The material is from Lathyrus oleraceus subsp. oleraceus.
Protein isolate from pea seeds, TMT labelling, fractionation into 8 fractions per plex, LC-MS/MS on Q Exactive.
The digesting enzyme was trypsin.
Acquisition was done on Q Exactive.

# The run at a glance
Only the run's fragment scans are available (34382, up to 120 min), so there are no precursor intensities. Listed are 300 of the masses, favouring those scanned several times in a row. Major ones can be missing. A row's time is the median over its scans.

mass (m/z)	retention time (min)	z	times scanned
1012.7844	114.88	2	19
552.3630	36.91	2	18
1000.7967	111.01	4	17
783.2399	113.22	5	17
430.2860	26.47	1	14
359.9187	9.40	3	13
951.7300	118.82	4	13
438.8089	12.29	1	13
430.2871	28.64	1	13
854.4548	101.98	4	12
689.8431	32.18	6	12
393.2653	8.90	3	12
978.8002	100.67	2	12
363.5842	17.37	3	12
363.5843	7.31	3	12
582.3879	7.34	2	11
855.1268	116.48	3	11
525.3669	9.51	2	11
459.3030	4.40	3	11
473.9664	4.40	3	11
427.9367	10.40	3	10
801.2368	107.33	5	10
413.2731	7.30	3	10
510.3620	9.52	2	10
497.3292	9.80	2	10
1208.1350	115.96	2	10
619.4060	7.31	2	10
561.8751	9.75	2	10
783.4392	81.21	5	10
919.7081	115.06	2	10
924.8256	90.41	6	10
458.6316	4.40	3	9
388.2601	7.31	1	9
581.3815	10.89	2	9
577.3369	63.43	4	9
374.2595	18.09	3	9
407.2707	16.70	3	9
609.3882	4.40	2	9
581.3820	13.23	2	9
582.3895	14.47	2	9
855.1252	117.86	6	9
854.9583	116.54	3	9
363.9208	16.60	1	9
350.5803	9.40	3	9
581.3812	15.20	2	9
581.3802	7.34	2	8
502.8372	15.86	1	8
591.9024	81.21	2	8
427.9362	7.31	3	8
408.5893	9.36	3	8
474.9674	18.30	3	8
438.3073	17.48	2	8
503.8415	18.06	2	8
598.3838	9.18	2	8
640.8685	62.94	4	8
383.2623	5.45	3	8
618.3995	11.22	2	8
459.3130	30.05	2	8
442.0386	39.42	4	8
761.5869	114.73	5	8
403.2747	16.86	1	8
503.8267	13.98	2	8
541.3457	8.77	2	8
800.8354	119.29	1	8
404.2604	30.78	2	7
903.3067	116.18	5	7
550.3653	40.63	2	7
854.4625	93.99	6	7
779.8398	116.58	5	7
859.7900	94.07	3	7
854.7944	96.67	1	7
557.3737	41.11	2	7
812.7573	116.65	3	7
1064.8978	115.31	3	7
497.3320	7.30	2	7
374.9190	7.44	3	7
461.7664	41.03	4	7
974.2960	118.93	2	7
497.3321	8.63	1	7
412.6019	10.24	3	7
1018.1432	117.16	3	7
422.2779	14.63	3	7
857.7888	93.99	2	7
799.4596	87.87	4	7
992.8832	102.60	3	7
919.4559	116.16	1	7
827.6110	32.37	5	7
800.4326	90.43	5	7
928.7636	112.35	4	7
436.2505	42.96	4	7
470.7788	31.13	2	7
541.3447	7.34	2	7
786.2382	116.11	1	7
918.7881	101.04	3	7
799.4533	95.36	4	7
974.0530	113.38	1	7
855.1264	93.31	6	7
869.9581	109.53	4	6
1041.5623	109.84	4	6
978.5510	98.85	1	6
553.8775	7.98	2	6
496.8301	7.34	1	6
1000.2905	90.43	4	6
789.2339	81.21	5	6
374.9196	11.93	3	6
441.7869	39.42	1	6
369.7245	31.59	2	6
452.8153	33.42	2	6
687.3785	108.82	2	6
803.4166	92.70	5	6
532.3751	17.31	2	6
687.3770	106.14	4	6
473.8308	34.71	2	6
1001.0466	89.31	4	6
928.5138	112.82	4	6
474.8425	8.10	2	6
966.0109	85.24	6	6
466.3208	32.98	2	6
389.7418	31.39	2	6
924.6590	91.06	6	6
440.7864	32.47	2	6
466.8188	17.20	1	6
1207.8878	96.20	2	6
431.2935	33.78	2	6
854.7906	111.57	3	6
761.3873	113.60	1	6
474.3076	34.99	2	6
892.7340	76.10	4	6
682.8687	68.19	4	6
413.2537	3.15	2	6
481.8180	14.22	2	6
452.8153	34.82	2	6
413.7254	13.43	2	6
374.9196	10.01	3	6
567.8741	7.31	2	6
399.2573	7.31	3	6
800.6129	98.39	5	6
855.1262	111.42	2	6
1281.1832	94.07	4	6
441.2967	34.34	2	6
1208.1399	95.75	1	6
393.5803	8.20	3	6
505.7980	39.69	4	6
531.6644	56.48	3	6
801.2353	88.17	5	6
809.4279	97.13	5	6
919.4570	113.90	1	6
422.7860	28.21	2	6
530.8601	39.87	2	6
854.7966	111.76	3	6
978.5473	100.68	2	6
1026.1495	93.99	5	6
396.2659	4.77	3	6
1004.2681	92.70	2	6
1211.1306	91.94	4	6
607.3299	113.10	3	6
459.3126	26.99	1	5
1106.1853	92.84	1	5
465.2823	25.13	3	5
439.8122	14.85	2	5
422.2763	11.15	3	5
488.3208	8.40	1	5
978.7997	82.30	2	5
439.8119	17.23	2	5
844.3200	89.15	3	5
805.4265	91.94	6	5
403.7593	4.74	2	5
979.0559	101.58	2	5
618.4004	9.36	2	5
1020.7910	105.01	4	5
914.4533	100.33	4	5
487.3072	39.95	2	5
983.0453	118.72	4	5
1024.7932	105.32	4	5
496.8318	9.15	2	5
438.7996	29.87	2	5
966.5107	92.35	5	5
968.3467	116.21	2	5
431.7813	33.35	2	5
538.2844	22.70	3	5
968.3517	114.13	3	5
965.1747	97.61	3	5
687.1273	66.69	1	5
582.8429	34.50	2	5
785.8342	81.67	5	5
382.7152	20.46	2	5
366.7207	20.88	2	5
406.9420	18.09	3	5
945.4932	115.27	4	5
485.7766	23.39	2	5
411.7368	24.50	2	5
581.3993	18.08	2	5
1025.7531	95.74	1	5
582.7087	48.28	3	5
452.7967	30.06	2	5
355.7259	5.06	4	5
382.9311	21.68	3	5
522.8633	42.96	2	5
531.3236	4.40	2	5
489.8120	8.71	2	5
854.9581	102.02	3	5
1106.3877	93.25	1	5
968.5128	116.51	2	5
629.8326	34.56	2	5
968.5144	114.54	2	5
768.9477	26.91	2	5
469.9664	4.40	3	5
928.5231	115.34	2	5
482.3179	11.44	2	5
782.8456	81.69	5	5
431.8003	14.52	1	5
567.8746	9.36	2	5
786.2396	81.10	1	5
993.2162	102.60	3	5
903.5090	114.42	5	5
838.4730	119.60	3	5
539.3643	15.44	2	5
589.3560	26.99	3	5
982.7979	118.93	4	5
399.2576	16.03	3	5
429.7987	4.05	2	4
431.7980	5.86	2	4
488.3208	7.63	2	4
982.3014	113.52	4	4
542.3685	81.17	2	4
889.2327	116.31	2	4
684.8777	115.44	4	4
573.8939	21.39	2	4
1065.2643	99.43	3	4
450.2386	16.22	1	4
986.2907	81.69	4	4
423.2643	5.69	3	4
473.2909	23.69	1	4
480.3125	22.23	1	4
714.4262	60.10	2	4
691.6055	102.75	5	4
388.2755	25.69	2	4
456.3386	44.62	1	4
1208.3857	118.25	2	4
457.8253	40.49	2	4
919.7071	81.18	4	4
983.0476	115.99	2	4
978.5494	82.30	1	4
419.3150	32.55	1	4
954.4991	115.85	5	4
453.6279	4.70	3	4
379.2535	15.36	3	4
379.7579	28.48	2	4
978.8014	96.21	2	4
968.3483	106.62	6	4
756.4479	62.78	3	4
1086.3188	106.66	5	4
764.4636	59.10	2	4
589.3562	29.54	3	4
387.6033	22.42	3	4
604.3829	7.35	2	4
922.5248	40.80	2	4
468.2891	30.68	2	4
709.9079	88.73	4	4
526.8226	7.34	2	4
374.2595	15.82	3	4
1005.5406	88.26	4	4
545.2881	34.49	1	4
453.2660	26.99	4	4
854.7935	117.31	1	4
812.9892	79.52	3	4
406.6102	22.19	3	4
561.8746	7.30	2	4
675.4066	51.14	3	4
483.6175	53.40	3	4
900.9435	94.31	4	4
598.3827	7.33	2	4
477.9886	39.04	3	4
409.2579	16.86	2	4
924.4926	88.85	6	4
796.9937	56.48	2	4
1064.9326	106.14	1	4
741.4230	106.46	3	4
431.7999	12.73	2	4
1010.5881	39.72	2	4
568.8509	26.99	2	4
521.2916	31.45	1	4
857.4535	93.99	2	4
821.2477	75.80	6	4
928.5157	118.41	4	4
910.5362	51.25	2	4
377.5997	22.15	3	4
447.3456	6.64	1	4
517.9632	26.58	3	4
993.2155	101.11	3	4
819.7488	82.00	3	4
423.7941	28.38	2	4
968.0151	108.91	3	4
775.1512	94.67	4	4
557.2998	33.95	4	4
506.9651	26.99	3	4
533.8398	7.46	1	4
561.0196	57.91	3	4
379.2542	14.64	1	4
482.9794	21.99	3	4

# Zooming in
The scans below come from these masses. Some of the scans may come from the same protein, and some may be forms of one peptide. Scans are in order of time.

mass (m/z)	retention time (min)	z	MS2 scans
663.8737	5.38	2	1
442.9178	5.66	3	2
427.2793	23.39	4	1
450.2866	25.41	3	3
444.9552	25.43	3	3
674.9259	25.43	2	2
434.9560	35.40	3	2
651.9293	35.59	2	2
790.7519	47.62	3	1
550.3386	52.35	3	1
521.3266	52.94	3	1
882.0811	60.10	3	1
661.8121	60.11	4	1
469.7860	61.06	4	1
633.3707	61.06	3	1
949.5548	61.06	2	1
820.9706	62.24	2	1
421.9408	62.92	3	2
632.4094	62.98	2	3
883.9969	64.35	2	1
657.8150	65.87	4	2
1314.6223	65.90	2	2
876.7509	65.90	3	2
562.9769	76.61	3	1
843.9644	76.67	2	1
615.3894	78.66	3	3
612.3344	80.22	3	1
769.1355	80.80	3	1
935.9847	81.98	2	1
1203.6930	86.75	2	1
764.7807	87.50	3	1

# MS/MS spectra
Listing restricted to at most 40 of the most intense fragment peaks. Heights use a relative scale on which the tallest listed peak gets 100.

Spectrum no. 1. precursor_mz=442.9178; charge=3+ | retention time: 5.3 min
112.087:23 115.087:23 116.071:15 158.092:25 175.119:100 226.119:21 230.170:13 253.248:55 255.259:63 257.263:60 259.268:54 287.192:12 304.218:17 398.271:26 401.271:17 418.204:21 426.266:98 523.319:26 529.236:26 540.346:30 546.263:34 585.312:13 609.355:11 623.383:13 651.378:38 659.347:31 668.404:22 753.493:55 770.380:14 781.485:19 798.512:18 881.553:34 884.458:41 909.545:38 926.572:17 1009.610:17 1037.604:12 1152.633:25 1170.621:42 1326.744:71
Matches: {"[+229.1629]-GRPQLQQDR": "99%"}
From: Cupin type-1 domain-containing protein (KIW84_032049, A0A9D4XTC5)
What each peak is: 112.087 -> R-NH3 immonium; 158.092 -> y1-NH3; 175.119 -> y1; 226.119 -> internal PQ; 230.170 -> whole tag; 287.192 -> b1; 418.204 -> y3; 426.266 -> b2-NH3; 523.319 -> b3-NH3; 529.236 -> y4-NH3; 540.346 -> b3; 546.263 -> y4; 651.378 -> b4-NH3; 659.347 -> y5; 668.404 -> b4; 753.493 -> a5; 770.380 -> y6-NH3; 781.485 -> b5; 881.553 -> a6; 884.458 -> y7; 909.545 -> b6; 1009.610 -> a7; 1037.604 -> b7; 1152.633 -> b8; 1326.744 -> parent

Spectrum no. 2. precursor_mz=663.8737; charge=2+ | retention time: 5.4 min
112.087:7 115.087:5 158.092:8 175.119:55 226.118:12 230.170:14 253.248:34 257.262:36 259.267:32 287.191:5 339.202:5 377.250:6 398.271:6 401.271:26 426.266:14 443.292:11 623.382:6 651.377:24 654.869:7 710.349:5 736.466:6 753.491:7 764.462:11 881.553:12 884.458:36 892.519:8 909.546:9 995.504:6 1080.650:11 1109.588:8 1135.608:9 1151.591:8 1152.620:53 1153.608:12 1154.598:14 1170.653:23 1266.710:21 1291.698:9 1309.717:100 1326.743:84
The same neutral mass as scan 1, at another charge and at about the same time. Recurring here: scan 1's b1, b6, y1 and y7.
Matches: {"[+229.1629]-GRPQLQQDR": "99%"}
From: Cupin type-1 domain-containing protein (KIW84_032049, A0A9D4XTC5)
What each peak is: 112.087 -> R-NH3 immonium; 158.092 -> y1-NH3; 175.119 -> y1; 230.170 -> whole tag; 287.191 -> b1; 339.202 -> internal PQL; 426.266 -> b2-NH3; 443.292 -> b2; 651.377 -> b4-NH3; 654.869 -> parent-H2O++; 710.349 -> internal PQLQQD; 764.462 -> b5-NH3; 881.553 -> a6; 884.458 -> y7; 892.519 -> b6-NH3; 909.546 -> b6; 1135.608 -> b8-NH3; 1326.743 -> parent

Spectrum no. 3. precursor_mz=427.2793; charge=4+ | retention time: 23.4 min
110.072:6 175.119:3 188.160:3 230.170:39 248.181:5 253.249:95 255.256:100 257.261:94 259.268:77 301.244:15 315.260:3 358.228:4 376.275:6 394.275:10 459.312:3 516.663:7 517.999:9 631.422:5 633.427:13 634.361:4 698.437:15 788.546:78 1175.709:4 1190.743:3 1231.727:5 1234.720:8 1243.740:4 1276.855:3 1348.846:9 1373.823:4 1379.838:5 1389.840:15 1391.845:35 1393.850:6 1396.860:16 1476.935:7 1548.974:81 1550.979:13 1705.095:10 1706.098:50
Matches: not identified

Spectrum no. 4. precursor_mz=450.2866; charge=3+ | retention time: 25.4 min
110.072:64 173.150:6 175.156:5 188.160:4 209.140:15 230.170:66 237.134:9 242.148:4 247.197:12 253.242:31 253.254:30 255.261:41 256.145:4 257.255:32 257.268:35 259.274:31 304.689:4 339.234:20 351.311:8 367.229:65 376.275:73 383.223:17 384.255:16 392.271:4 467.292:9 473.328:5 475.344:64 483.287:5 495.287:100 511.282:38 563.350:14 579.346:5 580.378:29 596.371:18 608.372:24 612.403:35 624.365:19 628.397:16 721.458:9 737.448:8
Matches: {"[+229.1629]-H[+15.9949]QIIHVK[+229.1629]": "55%", "[+229.1629]-HQIIH[+15.9949]VK[+229.1629]": "15%", "other": "30%"}
The fragments leave the site open.
From: Cupin type-1 domain-containing protein (KIW84_032049, A0A9D4XTC5), if the peptide is right
What each peak is (first sequence): 110.072 -> H immonium; 230.170 -> whole tag; 256.145 -> b2++; 376.275 -> y1; 383.223 -> b1; 475.344 -> y2; 483.287 -> a2; 511.282 -> b2; 596.371 -> a3; 612.403 -> y3; 624.365 -> b3; 737.448 -> b4

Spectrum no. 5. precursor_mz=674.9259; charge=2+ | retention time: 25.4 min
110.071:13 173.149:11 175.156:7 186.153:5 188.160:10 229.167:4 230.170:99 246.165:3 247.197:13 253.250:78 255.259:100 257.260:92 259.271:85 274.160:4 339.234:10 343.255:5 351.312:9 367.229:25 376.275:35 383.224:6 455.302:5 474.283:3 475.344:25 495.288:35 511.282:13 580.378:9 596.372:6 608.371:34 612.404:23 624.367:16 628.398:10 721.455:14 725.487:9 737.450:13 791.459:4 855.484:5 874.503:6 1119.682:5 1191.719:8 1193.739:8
Matches: {"[+229.1629]-H[+15.9949]QIIHVK[+229.1629]": "70%", "other": "30%"}
From: Cupin type-1 domain-containing protein (KIW84_032049, A0A9D4XTC5), if the peptide is right
What each peak is: 110.071 -> H immonium; 230.170 -> whole tag; 376.275 -> y1; 383.224 -> b1; 475.344 -> y2; 511.282 -> b2; 596.372 -> a3; 612.404 -> y3; 624.367 -> b3; 725.487 -> y4; 737.450 -> b4; 874.503 -> b5

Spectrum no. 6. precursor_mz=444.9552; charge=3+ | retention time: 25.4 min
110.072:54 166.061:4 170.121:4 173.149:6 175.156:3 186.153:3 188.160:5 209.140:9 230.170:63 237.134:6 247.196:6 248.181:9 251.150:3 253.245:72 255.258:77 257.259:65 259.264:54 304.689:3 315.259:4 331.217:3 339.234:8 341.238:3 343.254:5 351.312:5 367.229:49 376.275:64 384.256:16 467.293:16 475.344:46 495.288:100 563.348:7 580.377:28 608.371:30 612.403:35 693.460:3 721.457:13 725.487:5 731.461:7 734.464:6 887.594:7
Matches: {"[+229.1629]-HQIIHVK[+229.1629]": "99%"}
From: Cupin type-1 domain-containing protein (KIW84_032049, A0A9D4XTC5)
What each peak is: 110.072 -> H immonium; 209.140 -> internal HV-CO; 230.170 -> whole tag; 237.134 -> internal HV; 251.150 -> internal IH; 304.689 -> b3++; 339.234 -> a1; 367.229 -> b1; 376.275 -> y1; 467.293 -> a2; 475.344 -> y2; 495.288 -> b2; 580.377 -> a3; 608.371 -> b3; 612.403 -> y3; 693.460 -> a4; 721.457 -> b4; 725.487 -> y4

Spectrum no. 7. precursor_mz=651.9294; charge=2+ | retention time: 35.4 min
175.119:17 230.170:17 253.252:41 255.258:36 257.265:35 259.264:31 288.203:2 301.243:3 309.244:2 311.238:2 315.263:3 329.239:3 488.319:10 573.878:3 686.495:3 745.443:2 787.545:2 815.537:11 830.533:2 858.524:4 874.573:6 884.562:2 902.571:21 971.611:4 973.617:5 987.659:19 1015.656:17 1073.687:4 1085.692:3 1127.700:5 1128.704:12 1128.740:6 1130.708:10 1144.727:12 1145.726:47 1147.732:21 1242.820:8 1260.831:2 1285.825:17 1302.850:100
Matches: {"[+229.1629]-VK[+229.1629]ESIIR": "99%"}
From: Cupin type-1 domain-containing protein (KIW84_032049, A0A9D4XTC5)
What each peak is: 175.119 -> y1; 230.170 -> whole tag; 288.203 -> y2; 301.243 -> a1; 329.239 -> b1; 488.319 -> y4; 686.495 -> b2; 787.545 -> a3; 815.537 -> b3; 874.573 -> a4; 884.562 -> b4-H2O; 902.571 -> b4; 987.659 -> a5; 1015.656 -> b5; 1128.740 -> b6; 1302.850 -> parent

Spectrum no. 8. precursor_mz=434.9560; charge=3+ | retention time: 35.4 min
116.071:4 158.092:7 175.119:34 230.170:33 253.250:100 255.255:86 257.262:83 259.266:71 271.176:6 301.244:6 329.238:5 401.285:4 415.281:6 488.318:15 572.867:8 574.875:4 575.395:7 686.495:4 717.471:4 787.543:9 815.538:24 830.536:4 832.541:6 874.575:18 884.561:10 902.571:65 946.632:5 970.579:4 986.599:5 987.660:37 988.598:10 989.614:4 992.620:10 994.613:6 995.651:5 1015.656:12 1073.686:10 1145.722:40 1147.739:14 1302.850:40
The same neutral mass as scan 7, in a different charge state and at about the same time. Shared peaks include scan 7's b1, b2, b3, b4, b5, y1 and y4.
Matches: {"[+229.1629]-VK[+229.1629]ESIIR": "99%"}
From: Cupin type-1 domain-containing protein (KIW84_032049, A0A9D4XTC5)
What each peak is: 158.092 -> y1-NH3; 175.119 -> y1; 230.170 -> whole tag; 271.176 -> y2-NH3; 301.244 -> a1; 329.238 -> b1; 401.285 -> y3; 488.318 -> y4; 686.495 -> b2; 787.543 -> a3; 815.538 -> b3; 874.575 -> a4; 884.561 -> b4-H2O; 902.571 -> b4; 987.660 -> a5; 1015.656 -> b5; 1302.850 -> parent

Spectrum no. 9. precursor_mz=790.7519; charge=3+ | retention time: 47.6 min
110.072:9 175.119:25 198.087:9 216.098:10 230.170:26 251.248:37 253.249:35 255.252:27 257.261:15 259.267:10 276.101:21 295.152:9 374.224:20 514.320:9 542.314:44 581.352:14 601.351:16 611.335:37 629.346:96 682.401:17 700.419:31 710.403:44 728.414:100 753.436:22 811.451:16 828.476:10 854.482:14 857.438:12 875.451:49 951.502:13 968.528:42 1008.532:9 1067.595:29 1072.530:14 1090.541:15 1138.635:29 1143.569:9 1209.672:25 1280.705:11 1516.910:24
Matches: {"[+229.1629]-GSPASVM[+15.9949]QSAAAVNTATGLVHR": "99%"}
From: SMP domain-containing protein (KIW84_061670, A0A9D4W6B4)
What each peak is: 110.072 -> H immonium; 175.119 -> y1; 198.087 -> internal QS-H2O; 216.098 -> internal QS; 230.170 -> whole tag; 276.101 -> internal M[+15.9949]Q; 295.152 -> y2-NH3; 374.224 -> b2; 514.320 -> a4; 542.314 -> b4; 581.352 -> y5; 601.351 -> a5; 611.335 -> b5-H2O; 629.346 -> b5; 682.401 -> y6; 700.419 -> a6; 710.403 -> b6-H2O; 728.414 -> b6; 753.436 -> y7; 811.451 -> b7-CH4SO; 854.482 -> y8; 857.438 -> b7-H2O; 875.451 -> b7; 951.502 -> y9-NH3; 968.528 -> y9; 1067.595 -> y10; 1072.530 -> b9-H2O; 1090.541 -> b9; 1138.635 -> y11; 1143.569 -> b10-H2O; 1209.672 -> y12; 1280.705 -> y13

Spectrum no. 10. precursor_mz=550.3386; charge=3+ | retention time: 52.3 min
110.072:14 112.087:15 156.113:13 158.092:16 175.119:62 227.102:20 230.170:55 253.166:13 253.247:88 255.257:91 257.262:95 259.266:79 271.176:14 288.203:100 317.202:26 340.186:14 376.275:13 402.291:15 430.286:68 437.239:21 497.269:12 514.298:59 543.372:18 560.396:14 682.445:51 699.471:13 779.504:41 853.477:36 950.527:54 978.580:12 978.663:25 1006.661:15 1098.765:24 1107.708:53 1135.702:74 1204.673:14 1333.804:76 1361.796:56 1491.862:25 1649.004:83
Matches: {"[+229.1629]-SLIRPPLEPEIR": "99%"}
From: Cupin type-1 domain-containing protein (KIW84_032049, A0A9D4XTC5)
What each peak is: 112.087 -> R-NH3 immonium; 158.092 -> y1-NH3; 175.119 -> y1; 227.102 -> internal EP; 230.170 -> whole tag; 271.176 -> y2-NH3; 288.203 -> y2; 317.202 -> b1; 340.186 -> internal PLE; 402.291 -> a2; 430.286 -> b2; 437.239 -> internal PPLE; 497.269 -> y4-NH3; 514.298 -> y4; 543.372 -> b3; 682.445 -> b4-NH3; 699.471 -> b4; 779.504 -> b5-NH3; 853.477 -> y7; 950.527 -> y8; 978.663 -> a7; 1006.661 -> b7; 1107.708 -> a8; 1135.702 -> b8; 1333.804 -> a10; 1361.796 -> b10

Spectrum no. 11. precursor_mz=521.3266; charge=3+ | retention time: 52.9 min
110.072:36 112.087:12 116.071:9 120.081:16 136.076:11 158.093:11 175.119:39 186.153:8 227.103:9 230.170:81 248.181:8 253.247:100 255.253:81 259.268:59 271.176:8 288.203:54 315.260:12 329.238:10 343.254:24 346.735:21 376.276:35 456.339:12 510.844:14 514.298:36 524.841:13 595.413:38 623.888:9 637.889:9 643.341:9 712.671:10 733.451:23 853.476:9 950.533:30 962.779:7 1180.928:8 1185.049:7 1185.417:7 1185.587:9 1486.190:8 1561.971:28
Compared with scan 10, this peptide measures about 87.04 Da lighter. Shared peaks include scan 10's y1, y2, y4, y7 and y8. Moved by the same mass: that scan's b2 to 343.254 (b1 here), b3 to 456.339 (b2 here).
Matches: {"[+229.1629]-LIRPPLEPEIR": "99%"}
From: Cupin type-1 domain-containing protein (KIW84_032049, A0A9D4XTC5)
What each peak is: 112.087 -> R-NH3 immonium; 158.093 -> y1-NH3; 175.119 -> y1; 230.170 -> whole tag; 271.176 -> y2-NH3; 288.203 -> y2; 315.260 -> a1; 343.254 -> b1; 346.735 -> b4-NH3++; 456.339 -> b2; 514.298 -> y4; 524.841 -> b7++; 595.413 -> b3-NH3; 637.889 -> b9++; 643.341 -> y5; 853.476 -> y7; 950.533 -> y8; 1561.971 -> parent

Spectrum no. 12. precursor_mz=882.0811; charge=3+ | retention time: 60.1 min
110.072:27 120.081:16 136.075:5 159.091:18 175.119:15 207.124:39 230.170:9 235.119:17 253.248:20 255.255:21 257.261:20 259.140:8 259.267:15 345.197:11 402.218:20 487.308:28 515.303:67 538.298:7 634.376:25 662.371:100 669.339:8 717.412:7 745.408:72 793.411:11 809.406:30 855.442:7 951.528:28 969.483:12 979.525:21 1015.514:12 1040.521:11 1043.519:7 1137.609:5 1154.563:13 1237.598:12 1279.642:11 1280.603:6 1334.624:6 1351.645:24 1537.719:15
Matches: {"[+229.1629]-DGIFM[+15.9949]PHWNM[+15.9949]NANSVMYVTR": "99%"}
From: Cupin type-1 domain-containing protein (KIW84_032049, A0A9D4XTC5)
What each peak is: 110.072 -> H immonium; 120.081 -> F immonium; 136.075 -> Y immonium; 159.091 -> W immonium; 175.119 -> y1; 207.124 -> internal PH-CO; 230.170 -> whole tag; 235.119 -> internal PH; 259.140 -> y2-NH3; 345.197 -> b1; 402.218 -> b2; 487.308 -> a3; 515.303 -> b3; 538.298 -> y4; 634.376 -> a4; 662.371 -> b4; 669.339 -> y5; 745.408 -> b5-CH4SO; 809.406 -> b5; 855.442 -> y7; 969.483 -> y8; 979.525 -> b7-CH4SO; 1040.521 -> y9; 1043.519 -> b7; 1154.563 -> y10; 1237.598 -> y11-CH4SO; 1279.642 -> b9-CH4SO; 1351.645 -> y12-CH4SO; 1537.719 -> y13-CH4SO

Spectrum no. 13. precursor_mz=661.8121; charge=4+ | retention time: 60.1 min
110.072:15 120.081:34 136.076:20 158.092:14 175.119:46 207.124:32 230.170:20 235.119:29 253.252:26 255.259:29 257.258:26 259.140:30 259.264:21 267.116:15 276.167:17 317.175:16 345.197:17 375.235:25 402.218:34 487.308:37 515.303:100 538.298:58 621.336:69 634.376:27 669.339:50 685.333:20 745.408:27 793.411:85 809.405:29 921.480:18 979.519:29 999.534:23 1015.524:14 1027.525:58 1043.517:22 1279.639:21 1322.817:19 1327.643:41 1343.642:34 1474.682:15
Matches: {"[+229.1629]-DGIFMPHWNM[+15.9949]NANSVM[+15.9949]YVTR": "35%", "[+229.1629]-DGIFM[+15.9949]PHWNM[+15.9949]NANSVMYVTR": "35%", "[+229.1629]-DGIFM[+15.9949]PHWNMNANSVM[+15.9949]YVTR": "25%"}
The fragments leave the site open.
From: Cupin type-1 domain-containing protein (KIW84_032049, A0A9D4XTC5)
What each peak is (first sequence): 110.072 -> H immonium; 120.081 -> F immonium; 136.076 -> Y immonium; 158.092 -> y1-NH3; 175.119 -> y1; 207.124 -> internal PH-CO; 230.170 -> whole tag; 235.119 -> internal PH; 259.140 -> y2-NH3; 276.167 -> y2; 345.197 -> b1; 375.235 -> y3; 402.218 -> b2; 487.308 -> a3; 515.303 -> b3; 538.298 -> y4; 621.336 -> y5-CH4SO; 685.333 -> y5; 793.411 -> b5; 921.480 -> y8-CH4SO; 999.534 -> a7; 1027.525 -> b7; 1327.643 -> b9; 1474.682 -> b10

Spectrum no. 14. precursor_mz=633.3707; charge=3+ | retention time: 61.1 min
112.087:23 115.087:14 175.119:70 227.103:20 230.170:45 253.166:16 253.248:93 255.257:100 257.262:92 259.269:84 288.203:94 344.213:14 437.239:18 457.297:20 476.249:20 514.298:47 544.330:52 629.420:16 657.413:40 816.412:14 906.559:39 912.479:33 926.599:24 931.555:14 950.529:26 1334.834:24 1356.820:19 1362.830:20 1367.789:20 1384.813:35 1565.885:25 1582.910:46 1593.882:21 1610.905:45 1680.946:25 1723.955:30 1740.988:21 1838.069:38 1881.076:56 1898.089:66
Relative to scan 10, the neutral mass is about 249.10 Da heavier. Shared peaks include scan 10's y1, y2 and y4. Moved by the same mass: scan 10's b8 to 1384.813 (b11 here), b10 to 1610.905 (b13 here).
Matches: {"[+229.1629]-GGLSLIRPPLEPEIR, carrying a sodium ion in place of a proton (+21.982 Da) at an undetermined site": "90%"}
From: Cupin type-1 domain-containing protein (KIW84_032049, A0A9D4XTC5)
What each peak is: 112.087 -> R-NH3 immonium; 175.119 -> y1; 230.170 -> whole tag; 288.203 -> y2; 344.213 -> b2; 457.297 -> b3; 514.298 -> y4; 544.330 -> b4; 629.420 -> a5; 657.413 -> b5; 926.599 -> b7; 1356.820 -> a11; 1367.789 -> b11-NH3; 1384.813 -> b11; 1582.910 -> a13; 1593.882 -> b13-NH3; 1610.905 -> b13

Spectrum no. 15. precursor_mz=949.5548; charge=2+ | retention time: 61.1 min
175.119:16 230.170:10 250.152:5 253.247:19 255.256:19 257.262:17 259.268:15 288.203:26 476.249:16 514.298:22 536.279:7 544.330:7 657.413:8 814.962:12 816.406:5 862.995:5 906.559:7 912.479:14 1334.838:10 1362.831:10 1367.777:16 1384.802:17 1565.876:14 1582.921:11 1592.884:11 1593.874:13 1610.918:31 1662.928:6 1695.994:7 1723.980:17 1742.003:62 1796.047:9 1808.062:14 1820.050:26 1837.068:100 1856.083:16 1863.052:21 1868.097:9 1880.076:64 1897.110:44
Matches: {"[+229.1629]-GGLSLIRPPLEPEIR plus a sodium ion in place of a proton (+21.982 Da), site not determined": "40%", "other": "60%"}
From: Cupin type-1 domain-containing protein (KIW84_032049, A0A9D4XTC5), if the peptide is right
What each peak is: 175.119 -> y1; 230.170 -> whole tag; 288.203 -> y2; 514.298 -> y4; 544.330 -> b4; 657.413 -> b5; 1367.777 -> b11-NH3; 1384.802 -> b11; 1582.921 -> a13; 1592.884 -> b13-H2O; 1593.874 -> b13-NH3; 1610.918 -> b13; 1695.994 -> a14; 1723.980 -> b14

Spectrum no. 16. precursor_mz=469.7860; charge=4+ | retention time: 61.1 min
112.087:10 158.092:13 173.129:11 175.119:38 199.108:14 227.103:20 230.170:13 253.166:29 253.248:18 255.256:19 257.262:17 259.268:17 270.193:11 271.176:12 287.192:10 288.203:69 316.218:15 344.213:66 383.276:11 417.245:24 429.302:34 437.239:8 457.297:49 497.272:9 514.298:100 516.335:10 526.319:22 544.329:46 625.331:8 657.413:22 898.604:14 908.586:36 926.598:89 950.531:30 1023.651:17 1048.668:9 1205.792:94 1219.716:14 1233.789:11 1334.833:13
Against scan 14, this peptide measures about 21.98 Da lighter. Shared peaks include scan 14's b2, b3, b4, b5, b7, y1, y2 and y4.
Matches: {"[+229.1629]-GGLSLIRPPLEPEIR": "99%"}
From: Cupin type-1 domain-containing protein (KIW84_032049, A0A9D4XTC5)
What each peak is: 112.087 -> R-NH3 immonium; 158.092 -> y1-NH3; 175.119 -> y1; 199.108 -> internal EP-CO; 227.103 -> internal EP; 230.170 -> whole tag; 270.193 -> y2-H2O; 271.176 -> y2-NH3; 287.192 -> b1; 288.203 -> y2; 316.218 -> a2; 344.213 -> b2; 383.276 -> internal LIR; 417.245 -> y3; 429.302 -> a3; 437.239 -> internal PPLE; 457.297 -> b3; 497.272 -> y4-NH3; 514.298 -> y4; 516.335 -> a4; 526.319 -> b4-H2O; 544.329 -> b4; 625.331 -> y5-H2O; 657.413 -> b5; 898.604 -> a7; 908.586 -> b7-H2O; 926.598 -> b7; 950.531 -> y8; 1023.651 -> b8; 1205.792 -> a10; 1219.716 -> y10; 1233.789 -> b10

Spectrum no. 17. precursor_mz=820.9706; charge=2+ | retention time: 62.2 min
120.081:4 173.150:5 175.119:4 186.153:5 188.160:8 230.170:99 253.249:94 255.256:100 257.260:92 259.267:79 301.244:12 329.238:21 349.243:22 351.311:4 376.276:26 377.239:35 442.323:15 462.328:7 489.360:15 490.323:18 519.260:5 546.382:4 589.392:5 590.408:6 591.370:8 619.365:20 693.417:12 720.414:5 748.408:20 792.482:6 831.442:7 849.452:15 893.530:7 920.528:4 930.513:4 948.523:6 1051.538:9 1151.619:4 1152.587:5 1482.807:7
Matches: {"[+229.1629]-FLEETVCTLK[+229.1629]": "90%"}
From: Cupin type-1 domain-containing protein (KIW84_032049, A0A9D4XTC5)
What each peak is: 120.081 -> F immonium; 230.170 -> whole tag; 349.243 -> a1; 376.276 -> y1; 377.239 -> b1; 462.328 -> a2; 489.360 -> y2; 490.323 -> b2; 590.408 -> y3; 591.370 -> a3; 619.365 -> b3; 693.417 -> y4; 720.414 -> a4; 748.408 -> b4; 792.482 -> y5; 831.442 -> b5-H2O; 849.452 -> b5; 893.530 -> y6; 920.528 -> a6; 930.513 -> b6-H2O; 948.523 -> b6; 1051.538 -> b7; 1151.619 -> y8; 1152.587 -> b8

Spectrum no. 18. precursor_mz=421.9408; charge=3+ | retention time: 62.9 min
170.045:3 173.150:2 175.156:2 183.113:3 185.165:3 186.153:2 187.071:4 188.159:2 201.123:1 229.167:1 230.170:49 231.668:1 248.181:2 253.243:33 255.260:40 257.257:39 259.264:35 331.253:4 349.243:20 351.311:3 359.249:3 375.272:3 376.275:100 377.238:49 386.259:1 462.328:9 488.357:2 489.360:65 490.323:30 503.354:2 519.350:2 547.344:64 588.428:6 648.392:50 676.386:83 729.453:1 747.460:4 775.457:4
Matches: {"[+229.1629]-FLGEVLK[+229.1629]": "99%"}
From: Cupin type-1 domain-containing protein (KIW84_032049, A0A9D4XTC5)
What each peak is: 187.071 -> internal GE; 230.170 -> whole tag; 349.243 -> a1; 359.249 -> y1-NH3; 376.275 -> y1; 377.238 -> b1; 462.328 -> a2; 489.360 -> y2; 490.323 -> b2; 519.350 -> a3; 547.344 -> b3; 588.428 -> y3; 648.392 -> a4; 676.386 -> b4; 747.460 -> a5; 775.457 -> b5

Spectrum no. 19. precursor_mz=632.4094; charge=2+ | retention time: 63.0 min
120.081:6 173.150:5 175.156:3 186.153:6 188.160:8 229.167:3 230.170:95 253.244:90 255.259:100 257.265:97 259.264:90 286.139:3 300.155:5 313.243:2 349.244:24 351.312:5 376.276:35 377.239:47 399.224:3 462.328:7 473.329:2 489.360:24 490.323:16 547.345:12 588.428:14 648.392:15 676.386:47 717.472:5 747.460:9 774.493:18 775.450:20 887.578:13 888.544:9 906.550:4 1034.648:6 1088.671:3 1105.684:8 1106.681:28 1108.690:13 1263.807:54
The same neutral mass as scan 18, at another charge and at about the same time. Shared peaks include that scan's b1, b2, b3, b4, b5, y1, y2 and y3.
Matches: {"[+229.1629]-FLGEVLK[+229.1629]": "99%"}
From: Cupin type-1 domain-containing protein (KIW84_032049, A0A9D4XTC5)
What each peak is: 120.081 -> F immonium; 230.170 -> whole tag; 286.139 -> internal GEV; 300.155 -> internal LGE; 349.244 -> a1; 376.276 -> y1; 377.239 -> b1; 399.224 -> internal LGEV; 462.328 -> a2; 489.360 -> y2; 490.323 -> b2; 547.345 -> b3; 588.428 -> y3; 648.392 -> a4; 676.386 -> b4; 717.472 -> y4; 747.460 -> a5; 774.493 -> y5; 775.450 -> b5; 887.578 -> y6; 888.544 -> b6; 1263.807 -> parent

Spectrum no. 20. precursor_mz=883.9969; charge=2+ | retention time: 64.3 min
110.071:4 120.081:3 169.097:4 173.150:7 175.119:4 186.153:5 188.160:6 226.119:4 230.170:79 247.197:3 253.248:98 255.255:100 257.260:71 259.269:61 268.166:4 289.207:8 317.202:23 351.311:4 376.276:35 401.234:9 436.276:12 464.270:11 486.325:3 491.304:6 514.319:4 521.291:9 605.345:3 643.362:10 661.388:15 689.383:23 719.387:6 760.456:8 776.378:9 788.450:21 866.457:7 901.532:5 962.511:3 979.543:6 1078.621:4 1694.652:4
Matches: {"[+229.1629]-SFGPAVIFNNDK[+229.1629]": "99%"}
From: Aquaporin PIP2-7 (PIP2-2, W0M6C5)
What each peak is: 120.081 -> F immonium; 226.119 -> internal GPA; 230.170 -> whole tag; 268.166 -> internal PAV; 289.207 -> a1; 317.202 -> b1; 376.276 -> y1; 436.276 -> a2; 464.270 -> b2; 491.304 -> y2; 521.291 -> b3; 605.345 -> y3; 643.362 -> y10-H2O++; 661.388 -> a5; 689.383 -> b5; 719.387 -> y4; 760.456 -> a6; 788.450 -> b6; 866.457 -> y5; 901.532 -> b7; 962.511 -> y6-NH3; 979.543 -> y6; 1078.621 -> y7

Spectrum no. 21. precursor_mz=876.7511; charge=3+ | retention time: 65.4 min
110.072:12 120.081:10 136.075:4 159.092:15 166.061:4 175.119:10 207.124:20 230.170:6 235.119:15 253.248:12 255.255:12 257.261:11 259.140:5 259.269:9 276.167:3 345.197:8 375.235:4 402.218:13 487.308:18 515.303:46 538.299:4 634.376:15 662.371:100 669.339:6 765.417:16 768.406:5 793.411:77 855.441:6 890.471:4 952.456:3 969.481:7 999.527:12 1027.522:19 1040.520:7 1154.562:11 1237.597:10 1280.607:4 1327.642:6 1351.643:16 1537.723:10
Compared with scan 12, this peptide measures about 15.99 Da lighter. Shared peaks include scan 12's b4, y1, y4, y5, y7, y8, y9 and y10. Shifted by that mass: that scan's b5 to 793.411, b7 to 1027.522.
Matches: {"[+229.1629]-DGIFMPHWNM[+15.9949]NANSVMYVTR": "99%"}
From: Cupin type-1 domain-containing protein (KIW84_032049, A0A9D4XTC5)
What each peak is: 110.072 -> H immonium; 120.081 -> F immonium; 136.075 -> Y immonium; 159.092 -> W immonium; 175.119 -> y1; 207.124 -> internal PH-CO; 230.170 -> whole tag; 235.119 -> internal PH; 259.140 -> y2-NH3; 276.167 -> y2; 345.197 -> b1; 375.235 -> y3; 402.218 -> b2; 487.308 -> a3; 515.303 -> b3; 538.299 -> y4; 634.376 -> a4; 662.371 -> b4; 669.339 -> y5; 765.417 -> a5; 768.406 -> y6; 793.411 -> b5; 855.441 -> y7; 890.471 -> b6; 952.456 -> y8-NH3; 969.481 -> y8; 999.527 -> a7; 1027.522 -> b7; 1040.520 -> y9; 1154.562 -> y10; 1237.597 -> y11-CH4SO; 1327.642 -> b9; 1351.643 -> y12-CH4SO; 1537.723 -> y13-CH4SO

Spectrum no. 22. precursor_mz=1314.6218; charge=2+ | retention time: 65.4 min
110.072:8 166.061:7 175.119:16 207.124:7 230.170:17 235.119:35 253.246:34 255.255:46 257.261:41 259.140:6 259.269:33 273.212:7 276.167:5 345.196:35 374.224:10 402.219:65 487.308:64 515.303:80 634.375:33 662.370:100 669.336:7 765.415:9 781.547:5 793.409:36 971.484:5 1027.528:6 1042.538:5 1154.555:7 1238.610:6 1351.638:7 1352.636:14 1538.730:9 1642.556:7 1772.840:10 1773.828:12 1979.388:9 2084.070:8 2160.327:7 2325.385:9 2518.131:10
The same neutral mass as scan 21, at another charge and at about the same time. The peaks in common include that scan's b3, b4, b5, b7, y1, y2, y5 and y10.
Matches: {"[+229.1629]-DGIFMPHWNM[+15.9949]NANSVMYVTR": "98%"}
From: Cupin type-1 domain-containing protein (KIW84_032049, A0A9D4XTC5)
What each peak is: 110.072 -> H immonium; 175.119 -> y1; 207.124 -> internal PH-CO; 230.170 -> whole tag; 235.119 -> internal PH; 259.140 -> y2-NH3; 276.167 -> y2; 345.196 -> b1; 374.224 -> a2; 402.219 -> b2; 487.308 -> a3; 515.303 -> b3; 634.375 -> a4; 662.370 -> b4; 669.336 -> y5; 765.415 -> a5; 793.409 -> b5; 1027.528 -> b7; 1154.555 -> y10; 1351.638 -> y12-CH4SO

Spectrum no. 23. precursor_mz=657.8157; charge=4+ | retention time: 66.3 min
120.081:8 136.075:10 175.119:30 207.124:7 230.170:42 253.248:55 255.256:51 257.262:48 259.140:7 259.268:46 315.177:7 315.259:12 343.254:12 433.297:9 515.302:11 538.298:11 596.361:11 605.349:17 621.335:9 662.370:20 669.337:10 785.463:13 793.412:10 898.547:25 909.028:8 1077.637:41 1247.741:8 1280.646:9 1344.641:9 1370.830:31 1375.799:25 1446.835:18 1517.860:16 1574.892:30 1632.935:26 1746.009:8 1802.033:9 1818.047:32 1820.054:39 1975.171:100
Same neutral mass as scan 21, at another charge. Shared peaks include scan 21's b3, b4, b5, y1, y4 and y5.
Matches: {"[+229.1629]-DGIFMPHWNM[+15.9949]NANSVMYVTR": "75%", "[+229.1629]-DGIFMPHWNMNANSVM[+15.9949]YVTR": "10%", "[+229.1629]-DGIFM[+15.9949]PHWNMNANSVMYVTR": "5%"}
The fragments leave the site open.
From: Cupin type-1 domain-containing protein (KIW84_032049, A0A9D4XTC5)
What each peak is (first sequence): 120.081 -> F immonium; 136.075 -> Y immonium; 175.119 -> y1; 230.170 -> whole tag; 259.140 -> y2-NH3; 515.302 -> b3; 538.298 -> y4; 662.370 -> b4; 669.337 -> y5; 793.412 -> b5

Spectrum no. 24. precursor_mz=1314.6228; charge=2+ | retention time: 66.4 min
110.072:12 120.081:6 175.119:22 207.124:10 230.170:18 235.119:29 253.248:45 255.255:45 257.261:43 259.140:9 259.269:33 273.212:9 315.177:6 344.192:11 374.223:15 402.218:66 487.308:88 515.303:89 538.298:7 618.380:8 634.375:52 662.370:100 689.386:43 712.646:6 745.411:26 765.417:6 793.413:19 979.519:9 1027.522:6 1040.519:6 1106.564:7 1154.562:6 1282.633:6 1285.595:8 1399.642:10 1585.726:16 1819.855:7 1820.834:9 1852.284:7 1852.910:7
The same neutral mass as scan 21, at another charge. A modification may sit on another residue here, which would move the fragments between the two sites. The peaks in common include that scan's b2, b3, b4, y1, y4, y9 and y10.
Matches: {"[+229.1629]-DGIFM[+15.9949]PHWNMNANSVMYVTR": "85%", "[+229.1629]-DGIFMPHWNM[+15.9949]NANSVMYVTR": "10%"}
The fragments leave the site open.
From: Cupin type-1 domain-containing protein (KIW84_032049, A0A9D4XTC5)
What each peak is (first sequence): 110.072 -> H immonium; 120.081 -> F immonium; 175.119 -> y1; 207.124 -> internal PH-CO; 230.170 -> whole tag; 235.119 -> internal PH; 259.140 -> y2-NH3; 374.223 -> a2; 402.218 -> b2; 487.308 -> a3; 515.303 -> b3; 538.298 -> y4; 634.375 -> a4; 662.370 -> b4; 745.411 -> b5-CH4SO; 979.519 -> b7-CH4SO; 1040.519 -> y9; 1154.562 -> y10; 1285.595 -> y11; 1399.642 -> y12; 1585.726 -> y13

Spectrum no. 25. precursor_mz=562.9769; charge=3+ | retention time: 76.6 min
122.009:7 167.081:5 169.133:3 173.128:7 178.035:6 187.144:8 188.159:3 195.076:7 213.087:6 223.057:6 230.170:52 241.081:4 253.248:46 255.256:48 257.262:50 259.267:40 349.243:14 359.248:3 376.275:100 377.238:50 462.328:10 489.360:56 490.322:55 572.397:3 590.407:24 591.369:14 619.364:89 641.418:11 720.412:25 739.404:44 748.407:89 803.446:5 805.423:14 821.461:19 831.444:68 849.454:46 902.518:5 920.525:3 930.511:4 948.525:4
Relative to scan 17, this peptide measures about 45.98 Da heavier. Shared peaks include scan 17's b2, b3, b4, b5, b6, y1, y2 and y3. Moved by the same mass: that scan's y4 to 739.404.
Matches: {"[+229.1629]-FLEETVC[+45.9877]TLK[+229.1629]": "90%"}
From: Cupin type-1 domain-containing protein (KIW84_032049, A0A9D4XTC5)
What each peak is: 230.170 -> whole tag; 349.243 -> a1; 359.248 -> y1-NH3; 376.275 -> y1; 377.238 -> b1; 462.328 -> a2; 489.360 -> y2; 490.322 -> b2; 572.397 -> y3-H2O; 590.407 -> y3; 591.369 -> a3; 619.364 -> b3; 720.412 -> a4; 739.404 -> y4; 748.407 -> b4; 821.461 -> a5; 831.444 -> b5-H2O; 849.454 -> b5; 920.525 -> a6; 930.511 -> b6-H2O; 948.525 -> b6

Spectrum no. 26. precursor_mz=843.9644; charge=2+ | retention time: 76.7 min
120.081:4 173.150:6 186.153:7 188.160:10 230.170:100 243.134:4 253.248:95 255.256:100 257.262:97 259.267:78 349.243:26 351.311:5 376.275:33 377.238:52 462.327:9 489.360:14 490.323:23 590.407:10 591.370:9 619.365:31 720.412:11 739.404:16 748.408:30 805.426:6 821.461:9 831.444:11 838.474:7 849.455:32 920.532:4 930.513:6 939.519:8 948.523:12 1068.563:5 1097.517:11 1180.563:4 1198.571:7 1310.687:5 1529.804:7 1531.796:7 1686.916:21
The same neutral mass as scan 25, in a different charge state and at about the same time. Shared peaks include scan 25's b3, b4, b5, b6, y1, y2, y3 and y4.
Matches: {"[+229.1629]-FLEETVC[+45.9877]TLK[+229.1629]": "90%"}
From: Cupin type-1 domain-containing protein (KIW84_032049, A0A9D4XTC5)
What each peak is: 120.081 -> F immonium; 230.170 -> whole tag; 243.134 -> internal LE; 349.243 -> a1; 376.275 -> y1; 377.238 -> b1; 462.327 -> a2; 489.360 -> y2; 490.323 -> b2; 590.407 -> y3; 591.370 -> a3; 619.365 -> b3; 720.412 -> a4; 739.404 -> y4; 748.408 -> b4; 821.461 -> a5; 831.444 -> b5-H2O; 838.474 -> y5; 849.455 -> b5; 920.532 -> a6; 930.513 -> b6-H2O; 939.519 -> y6; 948.523 -> b6; 1068.563 -> y7; 1097.517 -> b7; 1180.563 -> b8-H2O; 1198.571 -> b8; 1310.687 -> y9; 1686.916 -> parent

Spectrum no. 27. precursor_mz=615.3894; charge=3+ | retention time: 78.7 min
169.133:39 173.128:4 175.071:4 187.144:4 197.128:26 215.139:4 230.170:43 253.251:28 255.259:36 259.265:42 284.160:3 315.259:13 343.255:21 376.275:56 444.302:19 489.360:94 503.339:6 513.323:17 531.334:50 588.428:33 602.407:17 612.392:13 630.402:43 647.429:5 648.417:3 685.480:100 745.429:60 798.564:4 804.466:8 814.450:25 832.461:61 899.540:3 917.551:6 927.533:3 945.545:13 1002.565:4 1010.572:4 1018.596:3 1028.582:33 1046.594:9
Matches: {"[+229.1629]-ITSVN[+0.9840]SLTLPVLK[+229.1629]": "99%"}
From: Cupin type-1 domain-containing protein (KIW84_032049, A0A9D4XTC5)
What each peak is: 169.133 -> internal PV-CO; 187.144 -> internal LT-CO; 197.128 -> internal PV; 215.139 -> internal LT; 230.170 -> whole tag; 315.259 -> a1; 343.255 -> b1; 376.275 -> y1; 444.302 -> b2; 489.360 -> y2; 503.339 -> a3; 513.323 -> b3-H2O; 531.334 -> b3; 588.428 -> y3; 602.407 -> a4; 612.392 -> b4-H2O; 630.402 -> b4; 648.417 -> y10-H2O++; 685.480 -> y4; 745.429 -> b5; 798.564 -> y5; 804.466 -> a6; 814.450 -> b6-H2O; 832.461 -> b6; 917.551 -> a7; 927.533 -> b7-H2O; 945.545 -> b7; 1018.596 -> a8; 1028.582 -> b8-H2O; 1046.594 -> b8

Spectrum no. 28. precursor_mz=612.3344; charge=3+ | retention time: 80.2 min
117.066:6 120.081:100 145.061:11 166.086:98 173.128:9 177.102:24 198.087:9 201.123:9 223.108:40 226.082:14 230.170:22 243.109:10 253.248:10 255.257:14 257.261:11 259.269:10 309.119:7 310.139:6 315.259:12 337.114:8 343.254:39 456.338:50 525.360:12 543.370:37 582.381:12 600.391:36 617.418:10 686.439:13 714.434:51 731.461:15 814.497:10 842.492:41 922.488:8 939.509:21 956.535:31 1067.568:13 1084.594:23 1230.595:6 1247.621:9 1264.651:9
Matches: unidentified

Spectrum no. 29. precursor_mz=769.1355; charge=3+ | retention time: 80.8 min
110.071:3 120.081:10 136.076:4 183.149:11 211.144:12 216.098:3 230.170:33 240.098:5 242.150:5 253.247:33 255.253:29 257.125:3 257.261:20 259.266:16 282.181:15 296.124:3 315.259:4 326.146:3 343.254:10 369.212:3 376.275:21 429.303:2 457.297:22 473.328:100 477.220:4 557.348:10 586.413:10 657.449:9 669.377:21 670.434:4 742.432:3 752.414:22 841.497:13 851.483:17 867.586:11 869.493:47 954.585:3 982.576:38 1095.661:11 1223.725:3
Matches: {"[+229.1629]-LNPDTVLLQQSPLALPK[+229.1629]": "99%"}
From: Xaa-Pro aminopeptidase (KIW84_024668, A0A9D5BD02)
What each peak is: 183.149 -> internal PL-CO; 211.144 -> internal PL; 216.098 -> internal QS; 230.170 -> whole tag; 242.150 -> internal LQ; 257.125 -> internal QQ; 282.181 -> internal PLA; 315.259 -> a1; 343.254 -> b1; 369.212 -> internal SPLA; 376.275 -> y1; 429.303 -> a2; 457.297 -> b2; 473.328 -> y2; 586.413 -> y3; 657.449 -> y4; 669.377 -> b4; 752.414 -> b5-H2O; 841.497 -> a6; 851.483 -> b6-H2O; 867.586 -> y6; 869.493 -> b6; 954.585 -> a7; 982.576 -> b7; 1095.661 -> b8; 1223.725 -> b9

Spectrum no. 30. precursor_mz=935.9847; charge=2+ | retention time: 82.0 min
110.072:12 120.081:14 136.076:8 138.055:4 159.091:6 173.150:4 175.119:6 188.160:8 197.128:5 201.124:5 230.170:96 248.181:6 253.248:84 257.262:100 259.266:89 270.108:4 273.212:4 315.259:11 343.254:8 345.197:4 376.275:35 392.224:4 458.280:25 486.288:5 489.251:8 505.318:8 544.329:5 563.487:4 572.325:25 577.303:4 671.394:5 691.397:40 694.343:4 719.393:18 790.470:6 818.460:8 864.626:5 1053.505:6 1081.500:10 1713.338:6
Matches: {"[+229.1629]-IDNFVC[+45.9877]NVWEK[+229.1629]": "90%"}
From: Transferring glycosyl group transferase (KIW84_051813, A0A9D4WL02)
What each peak is: 120.081 -> F immonium; 159.091 -> W immonium; 230.170 -> whole tag; 315.259 -> a1; 343.254 -> b1; 376.275 -> y1; 458.280 -> b2; 505.318 -> y2; 544.329 -> a3; 572.325 -> b3; 691.397 -> y3; 719.393 -> b4; 790.470 -> y4; 818.460 -> b5; 1053.505 -> y6; 1081.500 -> b7

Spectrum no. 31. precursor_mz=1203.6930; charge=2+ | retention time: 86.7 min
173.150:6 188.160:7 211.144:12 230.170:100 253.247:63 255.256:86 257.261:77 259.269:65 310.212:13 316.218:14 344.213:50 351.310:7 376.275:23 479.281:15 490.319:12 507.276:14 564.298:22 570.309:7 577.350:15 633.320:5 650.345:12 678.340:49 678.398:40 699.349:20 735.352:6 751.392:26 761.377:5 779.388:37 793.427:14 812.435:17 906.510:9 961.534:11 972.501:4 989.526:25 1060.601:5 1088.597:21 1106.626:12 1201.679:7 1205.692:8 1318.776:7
Matches: {"[+229.1629]-NYGNTPLVIVSLLDTSNK[+229.1629]": "99%"}
From: Cupin type-1 domain-containing protein (KIW84_032049, A0A9D4XTC5)
What each peak is: 211.144 -> internal PL; 230.170 -> whole tag; 310.212 -> internal PLV; 316.218 -> a1; 344.213 -> b1; 376.275 -> y1; 479.281 -> a2; 490.319 -> y2; 507.276 -> b2; 564.298 -> b3; 577.350 -> y3; 650.345 -> a4; 678.340 -> b4; 678.398 -> y4; 751.392 -> a5; 761.377 -> b5-H2O; 779.388 -> b5; 793.427 -> y5; 906.510 -> y6; 961.534 -> a7; 972.501 -> b7-NH3; 989.526 -> b7; 1060.601 -> a8; 1088.597 -> b8; 1106.626 -> y8; 1201.679 -> b9; 1205.692 -> y9; 1318.776 -> y10

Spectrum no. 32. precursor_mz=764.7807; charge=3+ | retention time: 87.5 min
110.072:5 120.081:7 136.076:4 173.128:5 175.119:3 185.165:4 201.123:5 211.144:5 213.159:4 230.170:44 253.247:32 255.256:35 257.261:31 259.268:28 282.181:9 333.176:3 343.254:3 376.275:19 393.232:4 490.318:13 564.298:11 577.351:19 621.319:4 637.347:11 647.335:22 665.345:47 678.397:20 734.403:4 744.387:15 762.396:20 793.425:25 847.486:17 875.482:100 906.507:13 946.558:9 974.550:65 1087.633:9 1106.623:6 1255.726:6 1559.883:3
Relative to scan 31, the neutral mass is about 114.05 Da lighter. Recurring here: scan 31's y1, y2, y3, y4, y5, y6 and y8. Moved by the same mass: scan 31's b2 to 393.232 (b1 here), b4 to 564.298 (b3 here), b5 to 665.345 (b4 here), b7 to 875.482 (b6 here), b8 to 974.550 (b7 here).
Matches: {"[+229.1629]-YGNTPLVIVSLLDTSNK[+229.1629]": "99%"}
From: Cupin type-1 domain-containing protein (KIW84_032049, A0A9D4XTC5)
What each peak is: 136.076 -> Y immonium; 173.128 -> internal SL-CO; 185.165 -> internal LV-CO; 201.123 -> internal SL; 211.144 -> internal PL; 213.159 -> internal LV; 230.170 -> whole tag; 376.275 -> y1; 393.232 -> b1; 490.318 -> y2; 564.298 -> b3; 577.351 -> y3; 637.347 -> a4; 647.335 -> b4-H2O; 665.345 -> b4; 678.397 -> y4; 734.403 -> a5; 744.387 -> b5-H2O; 762.396 -> b5; 793.425 -> y5; 847.486 -> a6; 875.482 -> b6; 906.507 -> y6; 946.558 -> a7; 974.550 -> b7; 1087.633 -> b8; 1106.623 -> y8; 1255.726 -> b10-H2O

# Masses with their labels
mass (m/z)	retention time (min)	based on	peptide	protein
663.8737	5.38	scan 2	[+229.1629]-GRPQLQQDR	Cupin type-1 domain-containing protein (A0A9D4XTC5)
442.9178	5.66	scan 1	[+229.1629]-GRPQLQQDR	Cupin type-1 domain-containing protein (A0A9D4XTC5)
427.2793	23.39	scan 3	unassigned	-
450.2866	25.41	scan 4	[+229.1629]-H[+15.9949]QIIHVK[+229.1629] (uncertain)	Cupin type-1 domain-containing protein (A0A9D4XTC5), if the peptide is right
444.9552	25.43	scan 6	[+229.1629]-HQIIHVK[+229.1629]	Cupin type-1 domain-containing protein (A0A9D4XTC5)
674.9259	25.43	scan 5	[+229.1629]-H[+15.9949]QIIHVK[+229.1629] (uncertain)	Cupin type-1 domain-containing protein (A0A9D4XTC5), if the peptide is right
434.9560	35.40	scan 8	[+229.1629]-VK[+229.1629]ESIIR	Cupin type-1 domain-containing protein (A0A9D4XTC5)
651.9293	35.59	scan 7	[+229.1629]-VK[+229.1629]ESIIR	Cupin type-1 domain-containing protein (A0A9D4XTC5)
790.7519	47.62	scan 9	[+229.1629]-GSPASVM[+15.9949]QSAAAVNTATGLVHR	SMP domain-containing protein (A0A9D4W6B4)
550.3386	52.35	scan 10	[+229.1629]-SLIRPPLEPEIR	Cupin type-1 domain-containing protein (A0A9D4XTC5)
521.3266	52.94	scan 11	[+229.1629]-LIRPPLEPEIR	Cupin type-1 domain-containing protein (A0A9D4XTC5)
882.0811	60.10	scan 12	[+229.1629]-DGIFM[+15.9949]PHWNM[+15.9949]NANSVMYVTR	Cupin type-1 domain-containing protein (A0A9D4XTC5)
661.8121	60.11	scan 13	[+229.1629]-DGIFMPHWNM[+15.9949]NANSVM[+15.9949]YVTR (site uncertain)	Cupin type-1 domain-containing protein (A0A9D4XTC5)
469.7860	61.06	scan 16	[+229.1629]-GGLSLIRPPLEPEIR	Cupin type-1 domain-containing protein (A0A9D4XTC5)
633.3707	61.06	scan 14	[+229.1629]-GGLSLIRPPLEPEIR with a sodium ion in place of a proton (+21.982 Da); the site is not settled	Cupin type-1 domain-containing protein (A0A9D4XTC5)
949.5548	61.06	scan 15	[+229.1629]-GGLSLIRPPLEPEIR, carrying a sodium ion in place of a proton (+21.982 Da) at an undetermined site (only a guess)	Cupin type-1 domain-containing protein (A0A9D4XTC5), if the peptide is right
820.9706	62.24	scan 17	[+229.1629]-FLEETVCTLK[+229.1629]	Cupin type-1 domain-containing protein (A0A9D4XTC5)
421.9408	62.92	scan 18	[+229.1629]-FLGEVLK[+229.1629]	Cupin type-1 domain-containing protein (A0A9D4XTC5)
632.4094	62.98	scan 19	[+229.1629]-FLGEVLK[+229.1629]	Cupin type-1 domain-containing protein (A0A9D4XTC5)
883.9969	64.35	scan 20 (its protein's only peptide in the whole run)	[+229.1629]-SFGPAVIFNNDK[+229.1629]	PIP2-2 (rests on one peptide)
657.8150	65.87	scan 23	[+229.1629]-DGIFMPHWNM[+15.9949]NANSVMYVTR (site uncertain)	Cupin type-1 domain-containing protein (A0A9D4XTC5)
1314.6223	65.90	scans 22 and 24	[+229.1629]-DGIFMPHWNM[+15.9949]NANSVMYVTR	Cupin type-1 domain-containing protein (A0A9D4XTC5)
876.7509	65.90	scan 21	[+229.1629]-DGIFMPHWNM[+15.9949]NANSVMYVTR	Cupin type-1 domain-containing protein (A0A9D4XTC5)
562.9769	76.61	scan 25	[+229.1629]-FLEETVC[+45.9877]TLK[+229.1629]	Cupin type-1 domain-containing protein (A0A9D4XTC5)
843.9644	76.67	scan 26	[+229.1629]-FLEETVC[+45.9877]TLK[+229.1629]	Cupin type-1 domain-containing protein (A0A9D4XTC5)
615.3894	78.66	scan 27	[+229.1629]-ITSVN[+0.9840]SLTLPVLK[+229.1629]	Cupin type-1 domain-containing protein (A0A9D4XTC5)
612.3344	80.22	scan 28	unassigned	-
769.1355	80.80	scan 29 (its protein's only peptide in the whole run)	[+229.1629]-LNPDTVLLQQSPLALPK[+229.1629]	Xaa-Pro aminopeptidase (A0A9D5BD02) (rests on one peptide)
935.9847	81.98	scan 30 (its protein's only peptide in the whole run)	[+229.1629]-IDNFVC[+45.9877]NVWEK[+229.1629]	Transferring glycosyl group transferase (A0A9D4WL02) (rests on one peptide)
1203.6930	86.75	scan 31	[+229.1629]-NYGNTPLVIVSLLDTSNK[+229.1629]	Cupin type-1 domain-containing protein (A0A9D4XTC5)
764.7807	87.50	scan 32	[+229.1629]-YGNTPLVIVSLLDTSNK[+229.1629]	Cupin type-1 domain-containing protein (A0A9D4XTC5)

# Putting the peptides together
- Scans 1, 2, 6, 7, 8, 10, 11, 12, 13, 14, 16, 17, 18, 19, 21, 22, 23, 24, 25, 26, 27, 31 and 32: 12 peptides of Cupin type-1 domain-containing protein (KIW84_032049, A0A9D4XTC5). These scans cover residues 126-134, 159-176, 222-235, 247-268, 379-388, 409-421 and 435-454 of its 566 residues. Scans 4, 5 and 15 may belong here too.